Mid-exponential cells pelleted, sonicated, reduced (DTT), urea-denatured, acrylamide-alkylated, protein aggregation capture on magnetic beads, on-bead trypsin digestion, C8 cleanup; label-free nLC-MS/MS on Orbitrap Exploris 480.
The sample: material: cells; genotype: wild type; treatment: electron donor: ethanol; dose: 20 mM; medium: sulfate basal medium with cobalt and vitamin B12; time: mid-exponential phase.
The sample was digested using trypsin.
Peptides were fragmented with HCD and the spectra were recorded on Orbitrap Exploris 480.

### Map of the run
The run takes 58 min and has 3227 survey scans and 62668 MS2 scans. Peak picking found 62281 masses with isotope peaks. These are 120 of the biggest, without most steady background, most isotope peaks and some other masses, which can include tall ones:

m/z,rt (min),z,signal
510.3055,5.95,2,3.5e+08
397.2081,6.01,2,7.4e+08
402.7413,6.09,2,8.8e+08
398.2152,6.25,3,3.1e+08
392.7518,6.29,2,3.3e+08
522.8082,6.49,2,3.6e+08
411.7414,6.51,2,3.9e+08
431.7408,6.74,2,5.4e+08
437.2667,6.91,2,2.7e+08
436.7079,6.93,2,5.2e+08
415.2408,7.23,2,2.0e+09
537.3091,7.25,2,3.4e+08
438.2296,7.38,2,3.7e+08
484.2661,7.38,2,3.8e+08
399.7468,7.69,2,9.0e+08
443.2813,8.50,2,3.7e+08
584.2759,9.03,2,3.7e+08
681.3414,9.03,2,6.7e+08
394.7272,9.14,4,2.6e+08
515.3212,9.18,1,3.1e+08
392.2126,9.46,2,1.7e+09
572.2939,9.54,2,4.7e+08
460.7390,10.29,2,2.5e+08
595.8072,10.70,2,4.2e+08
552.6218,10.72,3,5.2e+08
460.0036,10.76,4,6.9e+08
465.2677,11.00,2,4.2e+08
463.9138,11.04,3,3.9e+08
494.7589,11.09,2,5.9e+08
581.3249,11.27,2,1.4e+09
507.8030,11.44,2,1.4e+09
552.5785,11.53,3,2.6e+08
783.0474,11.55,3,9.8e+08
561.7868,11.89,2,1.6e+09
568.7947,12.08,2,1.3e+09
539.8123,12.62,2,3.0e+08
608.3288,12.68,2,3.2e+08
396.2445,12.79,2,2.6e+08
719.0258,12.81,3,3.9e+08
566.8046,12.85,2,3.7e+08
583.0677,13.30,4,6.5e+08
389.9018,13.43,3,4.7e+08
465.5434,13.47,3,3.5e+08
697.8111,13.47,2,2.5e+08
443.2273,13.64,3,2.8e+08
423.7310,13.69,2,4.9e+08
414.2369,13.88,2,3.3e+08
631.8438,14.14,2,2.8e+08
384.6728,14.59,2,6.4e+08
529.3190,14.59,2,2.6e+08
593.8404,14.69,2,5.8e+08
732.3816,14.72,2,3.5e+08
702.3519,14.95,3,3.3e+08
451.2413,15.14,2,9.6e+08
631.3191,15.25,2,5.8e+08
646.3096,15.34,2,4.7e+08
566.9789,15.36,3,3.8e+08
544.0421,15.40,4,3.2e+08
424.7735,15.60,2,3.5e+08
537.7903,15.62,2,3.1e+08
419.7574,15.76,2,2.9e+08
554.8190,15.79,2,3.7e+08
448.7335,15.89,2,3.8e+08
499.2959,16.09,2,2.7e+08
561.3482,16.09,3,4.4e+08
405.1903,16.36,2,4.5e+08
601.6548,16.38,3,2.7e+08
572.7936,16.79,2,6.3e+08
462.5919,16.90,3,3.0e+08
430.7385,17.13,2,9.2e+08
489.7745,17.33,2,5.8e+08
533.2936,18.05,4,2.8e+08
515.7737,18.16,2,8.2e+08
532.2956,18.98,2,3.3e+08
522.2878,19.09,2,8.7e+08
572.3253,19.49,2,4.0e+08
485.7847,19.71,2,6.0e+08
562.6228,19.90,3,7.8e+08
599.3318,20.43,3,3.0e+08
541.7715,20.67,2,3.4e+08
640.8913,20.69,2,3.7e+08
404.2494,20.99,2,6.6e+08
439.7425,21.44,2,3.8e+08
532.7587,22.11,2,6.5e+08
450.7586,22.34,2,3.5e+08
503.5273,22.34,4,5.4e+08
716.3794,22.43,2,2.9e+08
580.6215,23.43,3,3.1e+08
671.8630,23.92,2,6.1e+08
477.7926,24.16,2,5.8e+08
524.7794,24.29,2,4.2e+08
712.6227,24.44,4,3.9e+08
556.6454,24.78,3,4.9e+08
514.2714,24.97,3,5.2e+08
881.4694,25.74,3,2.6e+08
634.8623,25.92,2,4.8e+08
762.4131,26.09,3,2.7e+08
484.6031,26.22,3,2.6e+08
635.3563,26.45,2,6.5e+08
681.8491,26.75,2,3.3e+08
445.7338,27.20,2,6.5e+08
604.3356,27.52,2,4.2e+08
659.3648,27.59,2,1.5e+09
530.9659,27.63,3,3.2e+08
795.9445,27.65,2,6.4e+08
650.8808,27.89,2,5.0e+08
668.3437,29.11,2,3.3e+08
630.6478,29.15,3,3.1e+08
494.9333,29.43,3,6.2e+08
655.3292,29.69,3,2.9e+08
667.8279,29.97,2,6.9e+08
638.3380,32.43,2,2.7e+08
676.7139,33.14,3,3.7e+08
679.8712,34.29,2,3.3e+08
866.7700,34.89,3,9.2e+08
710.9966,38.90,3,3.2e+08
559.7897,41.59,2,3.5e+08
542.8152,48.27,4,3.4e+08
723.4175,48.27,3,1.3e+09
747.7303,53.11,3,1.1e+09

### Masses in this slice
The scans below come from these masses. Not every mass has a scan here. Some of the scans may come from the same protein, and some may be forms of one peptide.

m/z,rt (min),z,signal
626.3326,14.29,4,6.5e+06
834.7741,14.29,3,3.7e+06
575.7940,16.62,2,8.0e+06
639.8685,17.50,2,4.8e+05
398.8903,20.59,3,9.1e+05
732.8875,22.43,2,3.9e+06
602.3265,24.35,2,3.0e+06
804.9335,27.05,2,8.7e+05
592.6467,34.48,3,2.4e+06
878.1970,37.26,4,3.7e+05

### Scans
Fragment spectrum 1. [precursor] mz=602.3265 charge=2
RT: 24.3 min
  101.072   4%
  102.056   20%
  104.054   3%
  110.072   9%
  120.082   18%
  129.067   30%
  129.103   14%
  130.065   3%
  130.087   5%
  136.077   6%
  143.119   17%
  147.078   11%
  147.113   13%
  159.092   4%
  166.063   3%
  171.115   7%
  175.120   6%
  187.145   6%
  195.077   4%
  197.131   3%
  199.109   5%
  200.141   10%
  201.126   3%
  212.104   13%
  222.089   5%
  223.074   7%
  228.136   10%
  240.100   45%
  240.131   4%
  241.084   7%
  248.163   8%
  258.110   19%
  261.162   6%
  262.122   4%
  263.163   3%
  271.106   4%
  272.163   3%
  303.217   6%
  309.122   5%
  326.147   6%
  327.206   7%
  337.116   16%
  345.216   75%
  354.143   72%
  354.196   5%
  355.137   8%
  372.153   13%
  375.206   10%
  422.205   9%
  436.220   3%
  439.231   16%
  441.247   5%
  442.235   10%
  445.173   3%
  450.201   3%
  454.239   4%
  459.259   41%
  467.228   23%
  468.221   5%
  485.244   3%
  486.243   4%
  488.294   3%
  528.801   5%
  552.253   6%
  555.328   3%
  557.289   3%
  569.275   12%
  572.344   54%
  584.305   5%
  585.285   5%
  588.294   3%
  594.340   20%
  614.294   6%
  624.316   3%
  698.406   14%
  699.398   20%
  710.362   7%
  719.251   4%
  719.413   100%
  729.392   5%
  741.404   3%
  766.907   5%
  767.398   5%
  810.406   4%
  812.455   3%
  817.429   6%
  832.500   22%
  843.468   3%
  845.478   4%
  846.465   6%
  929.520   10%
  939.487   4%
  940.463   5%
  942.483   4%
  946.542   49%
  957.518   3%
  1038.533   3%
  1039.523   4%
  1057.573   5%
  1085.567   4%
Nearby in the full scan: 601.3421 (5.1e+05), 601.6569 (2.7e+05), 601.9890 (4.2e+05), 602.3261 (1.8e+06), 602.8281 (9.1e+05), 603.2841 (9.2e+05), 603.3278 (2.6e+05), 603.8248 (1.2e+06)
Sequence: EQNLFLNPTK
Probability: 99%
From: PSP1 C-terminal domain-containing protein (C3Y92_16450, A0A4P6HPN9, Solidesulfovibrio carbinolicus)
Peak identities: 719.413 is y6; 345.216 is y3; 354.143 is b3-H2O; 572.344 is y5; 946.542 is y8; 240.100 is b2-H2O; 459.259 is y4; 467.228 is b4-H2O; 832.500 is y7; 102.056 is a1; 258.110 is b2; 120.082 is imm(F); 129.103 is y1-H2O; 212.104 is internal-NP; 147.113 is y1; 372.153 is b3; 200.141 is internal-NL-CO; 228.136 is internal-NL; 375.206 is internal-NLF; 442.235 is y4-NH3; 929.520 is y8-NH3; 248.163 is y2; 171.115 is internal-PT-CO; 241.084 is b2-NH3; 327.206 is y3-H2O; 261.162 is internal-LF; 614.294 is b5-H2O; 130.087 is y1-NH3; 1057.573 is y9-NH3; 528.801 is y9-H2O++; 441.247 is y4-H2O; 199.109 is internal-PT; 1039.523 is b9-H2O; 101.072 is imm(Q)

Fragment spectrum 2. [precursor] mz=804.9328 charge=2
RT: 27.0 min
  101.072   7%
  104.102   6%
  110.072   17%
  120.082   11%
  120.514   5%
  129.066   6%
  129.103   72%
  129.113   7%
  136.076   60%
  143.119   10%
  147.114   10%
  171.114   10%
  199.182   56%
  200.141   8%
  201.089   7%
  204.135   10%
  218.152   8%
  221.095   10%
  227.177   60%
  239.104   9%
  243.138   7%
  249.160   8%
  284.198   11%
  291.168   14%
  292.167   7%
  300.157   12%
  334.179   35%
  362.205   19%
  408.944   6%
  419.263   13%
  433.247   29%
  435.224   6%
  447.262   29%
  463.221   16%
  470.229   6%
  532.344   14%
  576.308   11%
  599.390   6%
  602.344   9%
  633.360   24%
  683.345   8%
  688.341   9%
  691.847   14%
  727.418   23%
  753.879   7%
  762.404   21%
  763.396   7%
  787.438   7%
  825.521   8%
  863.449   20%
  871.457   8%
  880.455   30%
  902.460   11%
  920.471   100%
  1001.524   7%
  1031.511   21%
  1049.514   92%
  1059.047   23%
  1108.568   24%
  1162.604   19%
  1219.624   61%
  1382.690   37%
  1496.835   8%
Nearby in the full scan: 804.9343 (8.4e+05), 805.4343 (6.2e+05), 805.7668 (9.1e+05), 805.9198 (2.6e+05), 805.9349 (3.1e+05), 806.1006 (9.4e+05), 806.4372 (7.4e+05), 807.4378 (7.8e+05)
Sequence: LLYGLEGTETVAASGK
Probability: 99%
From: Uncharacterized protein (C3Y92_09730, A0A4P6HK34, Solidesulfovibrio carbinolicus)
Peak identities: 920.471 is y10; 1049.514 is y11; 129.103 is y1-H2O; 1219.624 is y13; 227.177 is b2; 136.076 is imm(Y); 199.182 is a2; 1382.690 is y14; 334.179 is internal-LYG; 447.262 is b4; 433.247 is y5; 633.360 is y7; 762.404 is y8; 1031.511 is y11-H2O; 863.449 is y9; 362.205 is y4; 1162.604 is y12; 463.221 is internal-YGLE; 691.847 is y14++; 291.168 is y3; 300.157 is internal-GLE; 902.460 is y10-H2O; 143.119 is internal-GL-CO; 147.114 is y1; 221.095 is internal-YG; 204.135 is y2; 171.114 is internal-GL; 243.138 is internal-LE

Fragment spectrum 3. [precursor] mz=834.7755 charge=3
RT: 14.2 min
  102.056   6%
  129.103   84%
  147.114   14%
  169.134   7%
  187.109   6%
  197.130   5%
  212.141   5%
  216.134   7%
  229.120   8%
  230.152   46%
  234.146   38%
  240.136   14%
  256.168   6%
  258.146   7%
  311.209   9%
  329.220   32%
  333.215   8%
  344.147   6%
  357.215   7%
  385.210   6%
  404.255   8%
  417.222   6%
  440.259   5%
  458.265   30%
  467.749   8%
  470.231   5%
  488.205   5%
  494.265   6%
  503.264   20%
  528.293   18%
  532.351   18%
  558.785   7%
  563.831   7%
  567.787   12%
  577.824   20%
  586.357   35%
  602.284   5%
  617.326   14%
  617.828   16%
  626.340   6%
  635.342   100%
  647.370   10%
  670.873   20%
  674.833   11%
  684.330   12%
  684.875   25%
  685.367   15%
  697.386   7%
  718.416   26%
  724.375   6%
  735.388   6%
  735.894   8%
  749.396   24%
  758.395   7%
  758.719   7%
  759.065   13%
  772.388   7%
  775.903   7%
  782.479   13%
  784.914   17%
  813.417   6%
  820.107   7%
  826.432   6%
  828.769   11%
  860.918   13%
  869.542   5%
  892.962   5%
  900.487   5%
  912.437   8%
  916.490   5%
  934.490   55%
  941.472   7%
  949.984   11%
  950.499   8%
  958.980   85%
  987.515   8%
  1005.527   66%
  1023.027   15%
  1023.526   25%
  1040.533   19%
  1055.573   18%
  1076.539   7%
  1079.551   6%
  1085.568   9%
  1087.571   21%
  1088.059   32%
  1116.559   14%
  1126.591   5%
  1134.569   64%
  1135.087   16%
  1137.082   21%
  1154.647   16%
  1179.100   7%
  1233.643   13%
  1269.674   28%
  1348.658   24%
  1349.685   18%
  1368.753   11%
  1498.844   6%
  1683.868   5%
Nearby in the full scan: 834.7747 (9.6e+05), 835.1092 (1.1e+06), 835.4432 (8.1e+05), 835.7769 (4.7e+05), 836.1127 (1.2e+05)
Sequence: TKVEKPVSGEVDVEATDADKAVSK
Probability: 99%
From: Uncharacterized protein (C3Y92_09730, A0A4P6HK34, Solidesulfovibrio carbinolicus)
Peak identities: 635.342 is b12++; 958.980 is y19++; 129.103 is y1-H2O; 1005.527 is y10; 1134.569 is y11; 934.490 is y9; 230.152 is b2; 234.146 is y2; 586.357 is b5; 329.220 is b3; 458.265 is b4; 1269.674 is b12; 718.416 is y7; 684.875 is b13++; 1023.526 is y20++ M+1; 749.396 is b14++; 1348.658 is y13; 1137.082 is y22++; 503.264 is y10++; 577.824 is b11++; 532.351 is y5; 1055.573 is b10; 528.293 is b10++; 784.914 is b15++; 1135.087 is b22++; 617.828 is y12++ M+1; 1154.647 is b11; 1023.027 is y20++; 1116.559 is y11-H2O; 240.136 is internal-EK-H2O; 617.326 is y12++; 147.114 is y1; 860.918 is y17++; 1233.643 is y12; 782.479 is b7; 567.787 is y11++; 1368.753 is b13; 949.984 is y19-H2O++; 674.833 is y13++; 828.769 is precursor-H2O+++; 647.370 is y6; 311.209 is b3-H2O; 467.749 is y9++; 987.515 is y10-H2O; 404.255 is y4; 229.120 is internal-VE; 333.215 is y3; 258.146 is internal-EK; 758.395 is y22+++; 775.903 is b15-H2O++; 169.134 is internal-PV-CO; 558.785 is y11-H2O++; 357.215 is internal-KVE; 1076.539 is b21-H2O++; 216.134 is y2-H2O; 187.109 is internal-VS; 417.222 is y8++; 344.147 is internal-EVD; 724.375 is y14++; 626.340 is b12-H2O++; 494.265 is y10-H2O++; 826.432 is b16-H2O++; 102.056 is imm(E); 916.490 is y9-H2O; 440.259 is b4-H2O; 212.141 is b2-H2O; 892.962 is b17++; 197.130 is internal-PV

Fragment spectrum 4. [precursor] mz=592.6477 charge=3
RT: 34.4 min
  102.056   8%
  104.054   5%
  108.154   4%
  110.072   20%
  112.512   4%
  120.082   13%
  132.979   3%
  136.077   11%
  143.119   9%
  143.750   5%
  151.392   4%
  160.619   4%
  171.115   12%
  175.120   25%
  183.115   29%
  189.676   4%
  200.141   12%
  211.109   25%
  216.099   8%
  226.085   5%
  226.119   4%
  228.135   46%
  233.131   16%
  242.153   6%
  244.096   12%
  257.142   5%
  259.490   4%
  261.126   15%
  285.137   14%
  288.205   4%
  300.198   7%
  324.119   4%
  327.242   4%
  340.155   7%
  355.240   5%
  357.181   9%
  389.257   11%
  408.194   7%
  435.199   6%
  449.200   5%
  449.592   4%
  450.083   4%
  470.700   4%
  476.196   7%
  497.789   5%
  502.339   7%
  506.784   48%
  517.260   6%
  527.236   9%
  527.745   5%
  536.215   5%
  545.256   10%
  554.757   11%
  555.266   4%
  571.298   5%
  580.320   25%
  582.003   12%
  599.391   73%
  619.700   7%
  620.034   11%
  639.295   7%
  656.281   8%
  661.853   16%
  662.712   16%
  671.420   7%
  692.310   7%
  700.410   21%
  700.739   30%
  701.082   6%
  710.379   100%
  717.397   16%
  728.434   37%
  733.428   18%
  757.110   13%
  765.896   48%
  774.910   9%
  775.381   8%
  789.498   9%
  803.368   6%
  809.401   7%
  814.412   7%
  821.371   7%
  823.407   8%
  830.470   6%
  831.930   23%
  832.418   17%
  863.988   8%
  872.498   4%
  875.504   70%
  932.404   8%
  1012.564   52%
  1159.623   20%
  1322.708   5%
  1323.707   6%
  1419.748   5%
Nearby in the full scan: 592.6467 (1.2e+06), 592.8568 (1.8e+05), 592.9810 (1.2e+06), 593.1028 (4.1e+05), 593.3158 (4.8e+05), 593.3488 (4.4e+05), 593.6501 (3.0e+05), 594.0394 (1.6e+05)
Sequence: LNEPYFHFEPLTIR
Probability: 99%
From: Uncharacterized protein (C3Y92_09730, A0A4P6HK34, Solidesulfovibrio carbinolicus)
Peak identities: 710.379 is y11++; 599.391 is y5; 875.504 is y7; 1012.564 is y8; 765.896 is y12-H2O++; 506.784 is y8++; 228.135 is b2; 728.434 is y6; 175.120 is y1; 580.320 is y9++; 211.109 is b2-NH3; 831.930 is y13++; 1159.623 is y9; 110.072 is imm(H); 233.131 is internal-PY-CO; 661.853 is y10++; 261.126 is internal-PY; 285.137 is internal-FH; 120.082 is imm(F); 244.096 is internal-NE; 200.141 is a2; 389.257 is y3; 136.077 is imm(Y); 545.256 is internal-PYFH; 357.181 is b3; 774.910 is y12++; 823.407 is y13-NH3++; 102.056 is imm(E); 216.099 is internal-NE-CO; 300.198 is y5++; 502.339 is y4; 821.371 is internal-PYFHFE; 340.155 is b3-NH3; 408.194 is internal-PYF; 1323.707 is y10 M+1; 1419.748 is y11; 1322.708 is y10; 226.085 is internal-NE-H2O; 257.142 is internal-FH-CO; 288.205 is y2

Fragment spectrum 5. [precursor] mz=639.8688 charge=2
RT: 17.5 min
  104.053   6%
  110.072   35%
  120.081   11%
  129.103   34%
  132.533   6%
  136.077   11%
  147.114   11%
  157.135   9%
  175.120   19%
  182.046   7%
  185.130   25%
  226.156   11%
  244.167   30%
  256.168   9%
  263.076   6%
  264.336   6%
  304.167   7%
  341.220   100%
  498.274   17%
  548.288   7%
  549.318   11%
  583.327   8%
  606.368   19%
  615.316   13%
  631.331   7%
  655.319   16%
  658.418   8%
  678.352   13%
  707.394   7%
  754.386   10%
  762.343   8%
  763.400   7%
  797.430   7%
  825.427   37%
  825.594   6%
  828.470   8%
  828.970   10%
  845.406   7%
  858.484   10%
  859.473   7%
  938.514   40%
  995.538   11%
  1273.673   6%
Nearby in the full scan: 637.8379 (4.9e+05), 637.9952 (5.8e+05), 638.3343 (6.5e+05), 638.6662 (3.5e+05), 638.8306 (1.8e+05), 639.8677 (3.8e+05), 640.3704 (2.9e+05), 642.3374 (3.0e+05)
Sequence: LAVHQEFIPPK
Probability: 99%
From: Uncharacterized protein (C3Y92_09730, A0A4P6HK34, Solidesulfovibrio carbinolicus)
Peak identities: 341.220 is y3; 938.514 is b8; 825.427 is b7; 110.072 is imm(H); 129.103 is y1-H2O; 244.167 is y2; 185.130 is b2; 498.274 is y8++; 678.352 is b6; 226.156 is y2-H2O; 147.114 is y1; 995.538 is y8; 120.081 is imm(F); 549.318 is b5; 858.484 is y7; 157.135 is a2; 583.327 is y10++; 797.430 is a7

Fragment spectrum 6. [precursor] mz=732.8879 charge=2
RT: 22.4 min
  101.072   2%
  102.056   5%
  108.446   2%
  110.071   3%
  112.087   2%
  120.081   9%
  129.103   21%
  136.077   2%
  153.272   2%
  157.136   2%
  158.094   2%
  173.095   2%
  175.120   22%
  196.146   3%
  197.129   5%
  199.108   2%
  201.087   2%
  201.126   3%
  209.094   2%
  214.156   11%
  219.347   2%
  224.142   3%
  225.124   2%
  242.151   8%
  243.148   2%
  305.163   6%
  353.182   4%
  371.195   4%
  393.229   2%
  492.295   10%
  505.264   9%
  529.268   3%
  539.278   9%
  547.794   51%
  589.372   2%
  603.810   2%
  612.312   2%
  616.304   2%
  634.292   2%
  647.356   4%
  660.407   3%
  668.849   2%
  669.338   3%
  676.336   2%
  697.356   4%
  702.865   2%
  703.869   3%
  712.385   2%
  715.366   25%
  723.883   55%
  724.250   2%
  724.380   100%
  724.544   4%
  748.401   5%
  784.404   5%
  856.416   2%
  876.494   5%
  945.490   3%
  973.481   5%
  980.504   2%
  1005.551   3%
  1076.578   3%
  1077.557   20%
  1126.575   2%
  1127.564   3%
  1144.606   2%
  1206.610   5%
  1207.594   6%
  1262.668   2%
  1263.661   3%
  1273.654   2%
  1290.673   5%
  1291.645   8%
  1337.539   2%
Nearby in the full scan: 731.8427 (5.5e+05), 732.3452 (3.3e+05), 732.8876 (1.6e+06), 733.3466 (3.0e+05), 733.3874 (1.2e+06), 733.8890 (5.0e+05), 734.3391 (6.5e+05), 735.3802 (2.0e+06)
Sequence: QIEPGRYEVAFR
Probability: 99%
From: Uncharacterized protein (C3Y92_09730, A0A4P6HK34, Solidesulfovibrio carbinolicus)
Peak identities: 724.380 is precursor-NH3++; 723.883 is precursor-H2O++; 547.794 is y9++; 175.120 is y1; 1077.557 is y9-NH3; 214.156 is a2; 492.295 is y4; 539.278 is y9-NH3++; 120.081 is imm(F); 242.151 is b2; 305.163 is y2-NH3; 102.056 is imm(E); 973.481 is b8; 784.404 is y6; 353.182 is b3-H2O; 371.195 is b3; 224.142 is b2-H2O; 1076.578 is y9-H2O; 945.490 is a8; 158.094 is y1-NH3; 980.504 is y8-NH3; 612.312 is y10++; 101.072 is a1; 393.229 is y3; 112.087 is imm(R-NH3); 225.124 is b2-NH3; 136.077 is imm(Y)

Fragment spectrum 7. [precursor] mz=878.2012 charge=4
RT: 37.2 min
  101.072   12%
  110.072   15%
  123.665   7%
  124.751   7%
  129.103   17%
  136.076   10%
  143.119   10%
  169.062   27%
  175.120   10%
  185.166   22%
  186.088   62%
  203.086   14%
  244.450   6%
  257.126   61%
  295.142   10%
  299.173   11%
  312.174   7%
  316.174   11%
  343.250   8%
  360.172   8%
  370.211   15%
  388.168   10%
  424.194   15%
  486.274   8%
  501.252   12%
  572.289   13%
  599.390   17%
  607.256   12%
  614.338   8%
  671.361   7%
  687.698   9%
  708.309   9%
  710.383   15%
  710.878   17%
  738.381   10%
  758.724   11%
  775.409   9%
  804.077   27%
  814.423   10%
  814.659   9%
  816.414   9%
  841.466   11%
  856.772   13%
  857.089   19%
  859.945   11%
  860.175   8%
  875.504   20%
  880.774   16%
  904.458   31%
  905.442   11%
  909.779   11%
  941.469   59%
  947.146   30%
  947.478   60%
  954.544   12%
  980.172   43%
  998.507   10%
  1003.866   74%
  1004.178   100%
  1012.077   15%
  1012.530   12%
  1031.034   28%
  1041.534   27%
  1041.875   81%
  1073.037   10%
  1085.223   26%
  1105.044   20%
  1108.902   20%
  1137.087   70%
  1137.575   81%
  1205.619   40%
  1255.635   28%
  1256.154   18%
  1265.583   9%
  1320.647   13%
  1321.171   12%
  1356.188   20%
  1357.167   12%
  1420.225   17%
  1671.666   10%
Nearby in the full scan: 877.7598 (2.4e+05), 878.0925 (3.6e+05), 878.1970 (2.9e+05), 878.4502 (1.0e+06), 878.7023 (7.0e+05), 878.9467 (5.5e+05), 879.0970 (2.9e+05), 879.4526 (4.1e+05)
Relative to scan 4, this peptide measures about 1733.85 Da heavier. The peaks in common include scan 4's y1, y5, y7 and y11++.
Sequence: GQAMLAVQAMVHPDERLNEPYFHFEPLTIR
Probability: 99%
From: Uncharacterized protein (C3Y92_09730, A0A4P6HK34, Solidesulfovibrio carbinolicus)
Peak identities: 1041.875 is y26+++ M+1; 1137.087 is y18++; 186.088 is b2; 257.126 is b3; 947.478 is y23+++ M+1; 980.172 is y24+++; 1205.619 is y19++; 904.458 is y22+++; 947.146 is y23+++; 1031.034 is y16++; 169.062 is b2-NH3; 804.077 is y19+++; 1041.534 is y26+++; 1085.223 is y27+++; 1356.188 is y22++; 1108.902 is y28+++; 875.504 is y7; 1420.225 is y23++; 599.390 is y5; 710.878 is y11++ M+1; 880.774 is y21+++; 370.211 is internal-AVQA; 110.072 is imm(H); 710.383 is y11++; 203.086 is internal-AM; 572.289 is b6; 1320.647 is y21++; 501.252 is b5; 101.072 is imm(Q); 299.173 is internal-AVQ; 316.174 is internal-AML; 175.120 is y1; 136.076 is imm(Y); 388.168 is b4; 687.698 is y16+++; 360.172 is a4; 671.361 is b7

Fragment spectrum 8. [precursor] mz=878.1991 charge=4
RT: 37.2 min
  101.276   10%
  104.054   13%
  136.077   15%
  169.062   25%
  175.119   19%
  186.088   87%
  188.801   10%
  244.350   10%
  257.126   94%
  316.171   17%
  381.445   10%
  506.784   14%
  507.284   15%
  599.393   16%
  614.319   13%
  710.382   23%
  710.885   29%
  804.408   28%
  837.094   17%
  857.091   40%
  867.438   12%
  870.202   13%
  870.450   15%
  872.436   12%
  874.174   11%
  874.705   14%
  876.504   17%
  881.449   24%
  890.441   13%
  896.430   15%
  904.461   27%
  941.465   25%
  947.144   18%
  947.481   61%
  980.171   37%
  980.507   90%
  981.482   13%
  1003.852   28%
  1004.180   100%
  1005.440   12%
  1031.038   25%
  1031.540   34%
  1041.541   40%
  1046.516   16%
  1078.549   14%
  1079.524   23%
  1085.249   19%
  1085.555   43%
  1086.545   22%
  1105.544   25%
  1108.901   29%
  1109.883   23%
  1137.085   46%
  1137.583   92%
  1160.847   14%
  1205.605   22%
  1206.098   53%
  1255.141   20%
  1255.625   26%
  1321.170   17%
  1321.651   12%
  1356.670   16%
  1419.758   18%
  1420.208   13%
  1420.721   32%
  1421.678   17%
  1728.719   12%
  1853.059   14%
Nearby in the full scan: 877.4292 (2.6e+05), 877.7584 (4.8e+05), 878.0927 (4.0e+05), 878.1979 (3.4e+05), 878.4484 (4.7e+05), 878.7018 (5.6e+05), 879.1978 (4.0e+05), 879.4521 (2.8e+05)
Same precursor as scan 7 and at about the same time. Recurring here: scan 7's y18++, y19++, y22+++, y23++, y23+++, y24+++, y26+++ and y28+++.
Sequence: GQAMLAVQAMVHPDERLNEPYFHFEPLTIR
Probability: 99%
From: Uncharacterized protein (C3Y92_09730, A0A4P6HK34, Solidesulfovibrio carbinolicus)
Peak identities: 257.126 is b3; 1137.583 is y18++ M+1; 980.507 is y24+++ M+1; 186.088 is b2; 1206.098 is y19++ M+1; 1137.085 is y18++; 1085.555 is b20-H2O++; 1041.541 is y26+++; 980.171 is y24+++; 1031.540 is y16++ M+1; 1420.721 is y23++ M+1; 710.885 is y11++ M+1; 1108.901 is y28+++; 1003.852 is y25+++; 904.461 is y22+++; 169.062 is b2-NH3; 1031.038 is y16++; 710.382 is y11++; 1205.605 is y19++; 1255.141 is y20++; 175.119 is y1; 947.144 is y23+++; 1419.758 is y11; 316.171 is internal-AML; 837.094 is y20+++; 599.393 is y5; 870.450 is b9; 507.284 is y8++ M+1; 136.077 is imm(Y); 506.784 is y8++; 1420.208 is y23++; 981.482 is b18++; 104.054 is imm(M)

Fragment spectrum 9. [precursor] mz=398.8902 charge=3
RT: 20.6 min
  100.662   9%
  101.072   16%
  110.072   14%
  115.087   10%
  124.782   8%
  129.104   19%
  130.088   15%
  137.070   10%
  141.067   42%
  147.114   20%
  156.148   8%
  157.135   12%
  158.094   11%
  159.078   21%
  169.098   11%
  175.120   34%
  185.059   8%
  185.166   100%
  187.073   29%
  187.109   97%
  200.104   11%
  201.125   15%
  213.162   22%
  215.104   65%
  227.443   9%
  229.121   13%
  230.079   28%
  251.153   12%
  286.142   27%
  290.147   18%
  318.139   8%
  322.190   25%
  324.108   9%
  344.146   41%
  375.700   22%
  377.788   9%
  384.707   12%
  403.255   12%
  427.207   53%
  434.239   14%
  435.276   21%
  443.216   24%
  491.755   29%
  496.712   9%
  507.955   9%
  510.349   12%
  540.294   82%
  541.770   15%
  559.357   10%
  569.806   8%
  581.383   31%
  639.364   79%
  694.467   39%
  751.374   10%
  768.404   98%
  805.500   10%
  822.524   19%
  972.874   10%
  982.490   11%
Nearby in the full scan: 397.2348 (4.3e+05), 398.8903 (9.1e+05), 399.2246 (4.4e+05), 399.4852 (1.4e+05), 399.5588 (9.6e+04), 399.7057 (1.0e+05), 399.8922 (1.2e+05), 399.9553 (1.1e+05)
Sequence: LVDVEVLHDR
Probability: 99%
From: PSP1 C-terminal domain-containing protein (C3Y92_16450, A0A4P6HPN9, Solidesulfovibrio carbinolicus)
Peak identities: 185.166 is a2; 768.404 is y6; 187.109 is internal-VD-CO; 540.294 is y4; 639.364 is y5; 215.104 is internal-VD; 427.207 is y3; 344.146 is internal-DVE; 175.120 is y1; 491.755 is y8++; 443.216 is internal-VDVE; 375.700 is y6-H2O++; 213.162 is b2; 290.147 is y2; 201.125 is internal-VE-CO; 110.072 is imm(H); 434.239 is y7++; 229.121 is internal-VE; 251.153 is internal-LH; 384.707 is y6++; 158.094 is y1-NH3; 982.490 is y8; 751.374 is y6-NH3

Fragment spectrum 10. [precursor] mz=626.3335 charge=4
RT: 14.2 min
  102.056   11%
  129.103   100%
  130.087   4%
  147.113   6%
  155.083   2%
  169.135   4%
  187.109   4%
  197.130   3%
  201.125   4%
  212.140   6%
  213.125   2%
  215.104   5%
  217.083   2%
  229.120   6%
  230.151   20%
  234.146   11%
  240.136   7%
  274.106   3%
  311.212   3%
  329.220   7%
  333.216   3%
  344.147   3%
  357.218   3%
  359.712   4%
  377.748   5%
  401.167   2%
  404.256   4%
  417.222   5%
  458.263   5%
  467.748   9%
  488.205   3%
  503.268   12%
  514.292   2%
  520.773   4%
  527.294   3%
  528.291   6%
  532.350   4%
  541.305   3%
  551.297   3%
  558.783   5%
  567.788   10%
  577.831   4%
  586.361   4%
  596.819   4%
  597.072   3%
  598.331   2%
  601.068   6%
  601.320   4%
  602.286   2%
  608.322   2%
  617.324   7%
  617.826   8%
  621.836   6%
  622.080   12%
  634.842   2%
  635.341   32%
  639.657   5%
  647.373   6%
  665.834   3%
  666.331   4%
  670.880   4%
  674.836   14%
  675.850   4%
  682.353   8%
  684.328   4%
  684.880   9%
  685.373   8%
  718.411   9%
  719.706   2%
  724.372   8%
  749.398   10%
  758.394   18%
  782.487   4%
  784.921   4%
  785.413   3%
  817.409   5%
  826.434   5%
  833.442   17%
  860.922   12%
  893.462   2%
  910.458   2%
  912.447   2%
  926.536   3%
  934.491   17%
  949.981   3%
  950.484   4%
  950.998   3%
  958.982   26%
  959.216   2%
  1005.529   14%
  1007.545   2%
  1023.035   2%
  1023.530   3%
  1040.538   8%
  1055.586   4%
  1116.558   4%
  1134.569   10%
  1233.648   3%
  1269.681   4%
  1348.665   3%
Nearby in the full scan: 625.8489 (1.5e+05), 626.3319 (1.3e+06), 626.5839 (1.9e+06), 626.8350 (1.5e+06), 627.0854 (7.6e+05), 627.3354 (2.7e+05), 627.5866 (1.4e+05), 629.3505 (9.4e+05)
Same neutral mass as scan 3, at another charge and at about the same time. The peaks in common include scan 3's y12++, y13, y13++, y14++, y17++, y19++, y20++ and y22+++.
Sequence: TKVEKPVSGEVDVEATDADKAVSK
Probability: 99%
From: Uncharacterized protein (C3Y92_09730, A0A4P6HK34, Solidesulfovibrio carbinolicus)
Peak identities: 129.103 is y1-H2O; 635.341 is b12++; 958.982 is y19++; 230.151 is b2; 758.394 is y22+++; 934.491 is y9; 833.442 is y8; 674.836 is y13++; 1005.529 is y10; 503.268 is y10++; 860.922 is y17++; 622.080 is precursor-NH3++++; 234.146 is y2; 102.056 is imm(E); 1134.569 is y11; 749.398 is b14++; 567.788 is y11++; 718.411 is y7; 684.880 is b13++; 467.748 is y9++; 682.353 is y20+++; 724.372 is y14++; 617.826 is y12++ M+1; 617.324 is y12++; 329.220 is b3; 147.113 is y1; 528.291 is b10++; 229.120 is internal-VE; 601.068 is y23++++; 647.373 is y6; 621.836 is precursor-H2O++++; 212.140 is b2-H2O; 817.409 is y16++; 417.222 is y8++; 215.104 is internal-VD; 458.263 is b4; 826.434 is b16-H2O++; 639.657 is y19+++; 558.783 is y11-H2O++; 201.125 is internal-VE-CO; 359.712 is y7++; 784.921 is b15++; 950.484 is y19-H2O++ M+1; 169.135 is internal-PV-CO; 187.109 is internal-VS; 601.320 is y23++++ M+1; 577.831 is b11++; 1055.586 is b10; 532.350 is y5; 130.087 is y1-NH3; 404.256 is y4; 1269.681 is b12; 782.487 is b7; 1116.558 is y11-H2O; 666.331 is y13-NH3++; 586.361 is b5; 1023.530 is y20++ M+1; 1348.665 is y13; 333.216 is y3; 274.106 is internal-SGE; 357.218 is internal-KVE; 197.130 is internal-PV; 311.212 is b3-H2O; 926.536 is b9; 344.147 is internal-EVD; 665.834 is y13-H2O++; 949.981 is y19-H2O++; 1233.648 is y12; 910.458 is y18++; 1023.035 is y20++; 217.083 is internal-TD; 608.322 is y12-H2O++; 213.125 is b2-NH3; 401.167 is internal-GEVD

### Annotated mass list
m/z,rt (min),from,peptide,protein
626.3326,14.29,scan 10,TKVEKPVSGEVDVEATDADKAVSK,Uncharacterized protein (A0A4P6HK34)
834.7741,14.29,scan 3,TKVEKPVSGEVDVEATDADKAVSK,Uncharacterized protein (A0A4P6HK34)
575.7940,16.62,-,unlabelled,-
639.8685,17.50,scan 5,LAVHQEFIPPK,Uncharacterized protein (A0A4P6HK34)
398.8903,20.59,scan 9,LVDVEVLHDR,PSP1 C-terminal domain-containing protein (A0A4P6HPN9)
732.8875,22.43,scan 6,QIEPGRYEVAFR,Uncharacterized protein (A0A4P6HK34)
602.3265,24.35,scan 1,EQNLFLNPTK,PSP1 C-terminal domain-containing protein (A0A4P6HPN9)
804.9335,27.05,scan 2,LLYGLEGTETVAASGK,Uncharacterized protein (A0A4P6HK34)
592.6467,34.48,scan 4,LNEPYFHFEPLTIR,Uncharacterized protein (A0A4P6HK34)
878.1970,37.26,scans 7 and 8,GQAMLAVQAMVHPDERLNEPYFHFEPLTIR,Uncharacterized protein (A0A4P6HK34)

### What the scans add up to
- Scans 1 and 9: 2 peptides of PSP1 C-terminal domain-containing protein (C3Y92_16450, A0A4P6HPN9, Solidesulfovibrio carbinolicus). These scans cover residues 102-111 and 184-193 of its 497 residues.
- Scans 2, 3, 4, 5, 6, 7, 8 and 10: 6 peptides of Uncharacterized protein (C3Y92_09730, A0A4P6HK34, Solidesulfovibrio carbinolicus). These scans cover residues 12-93 and 96-106 of its 119 residues.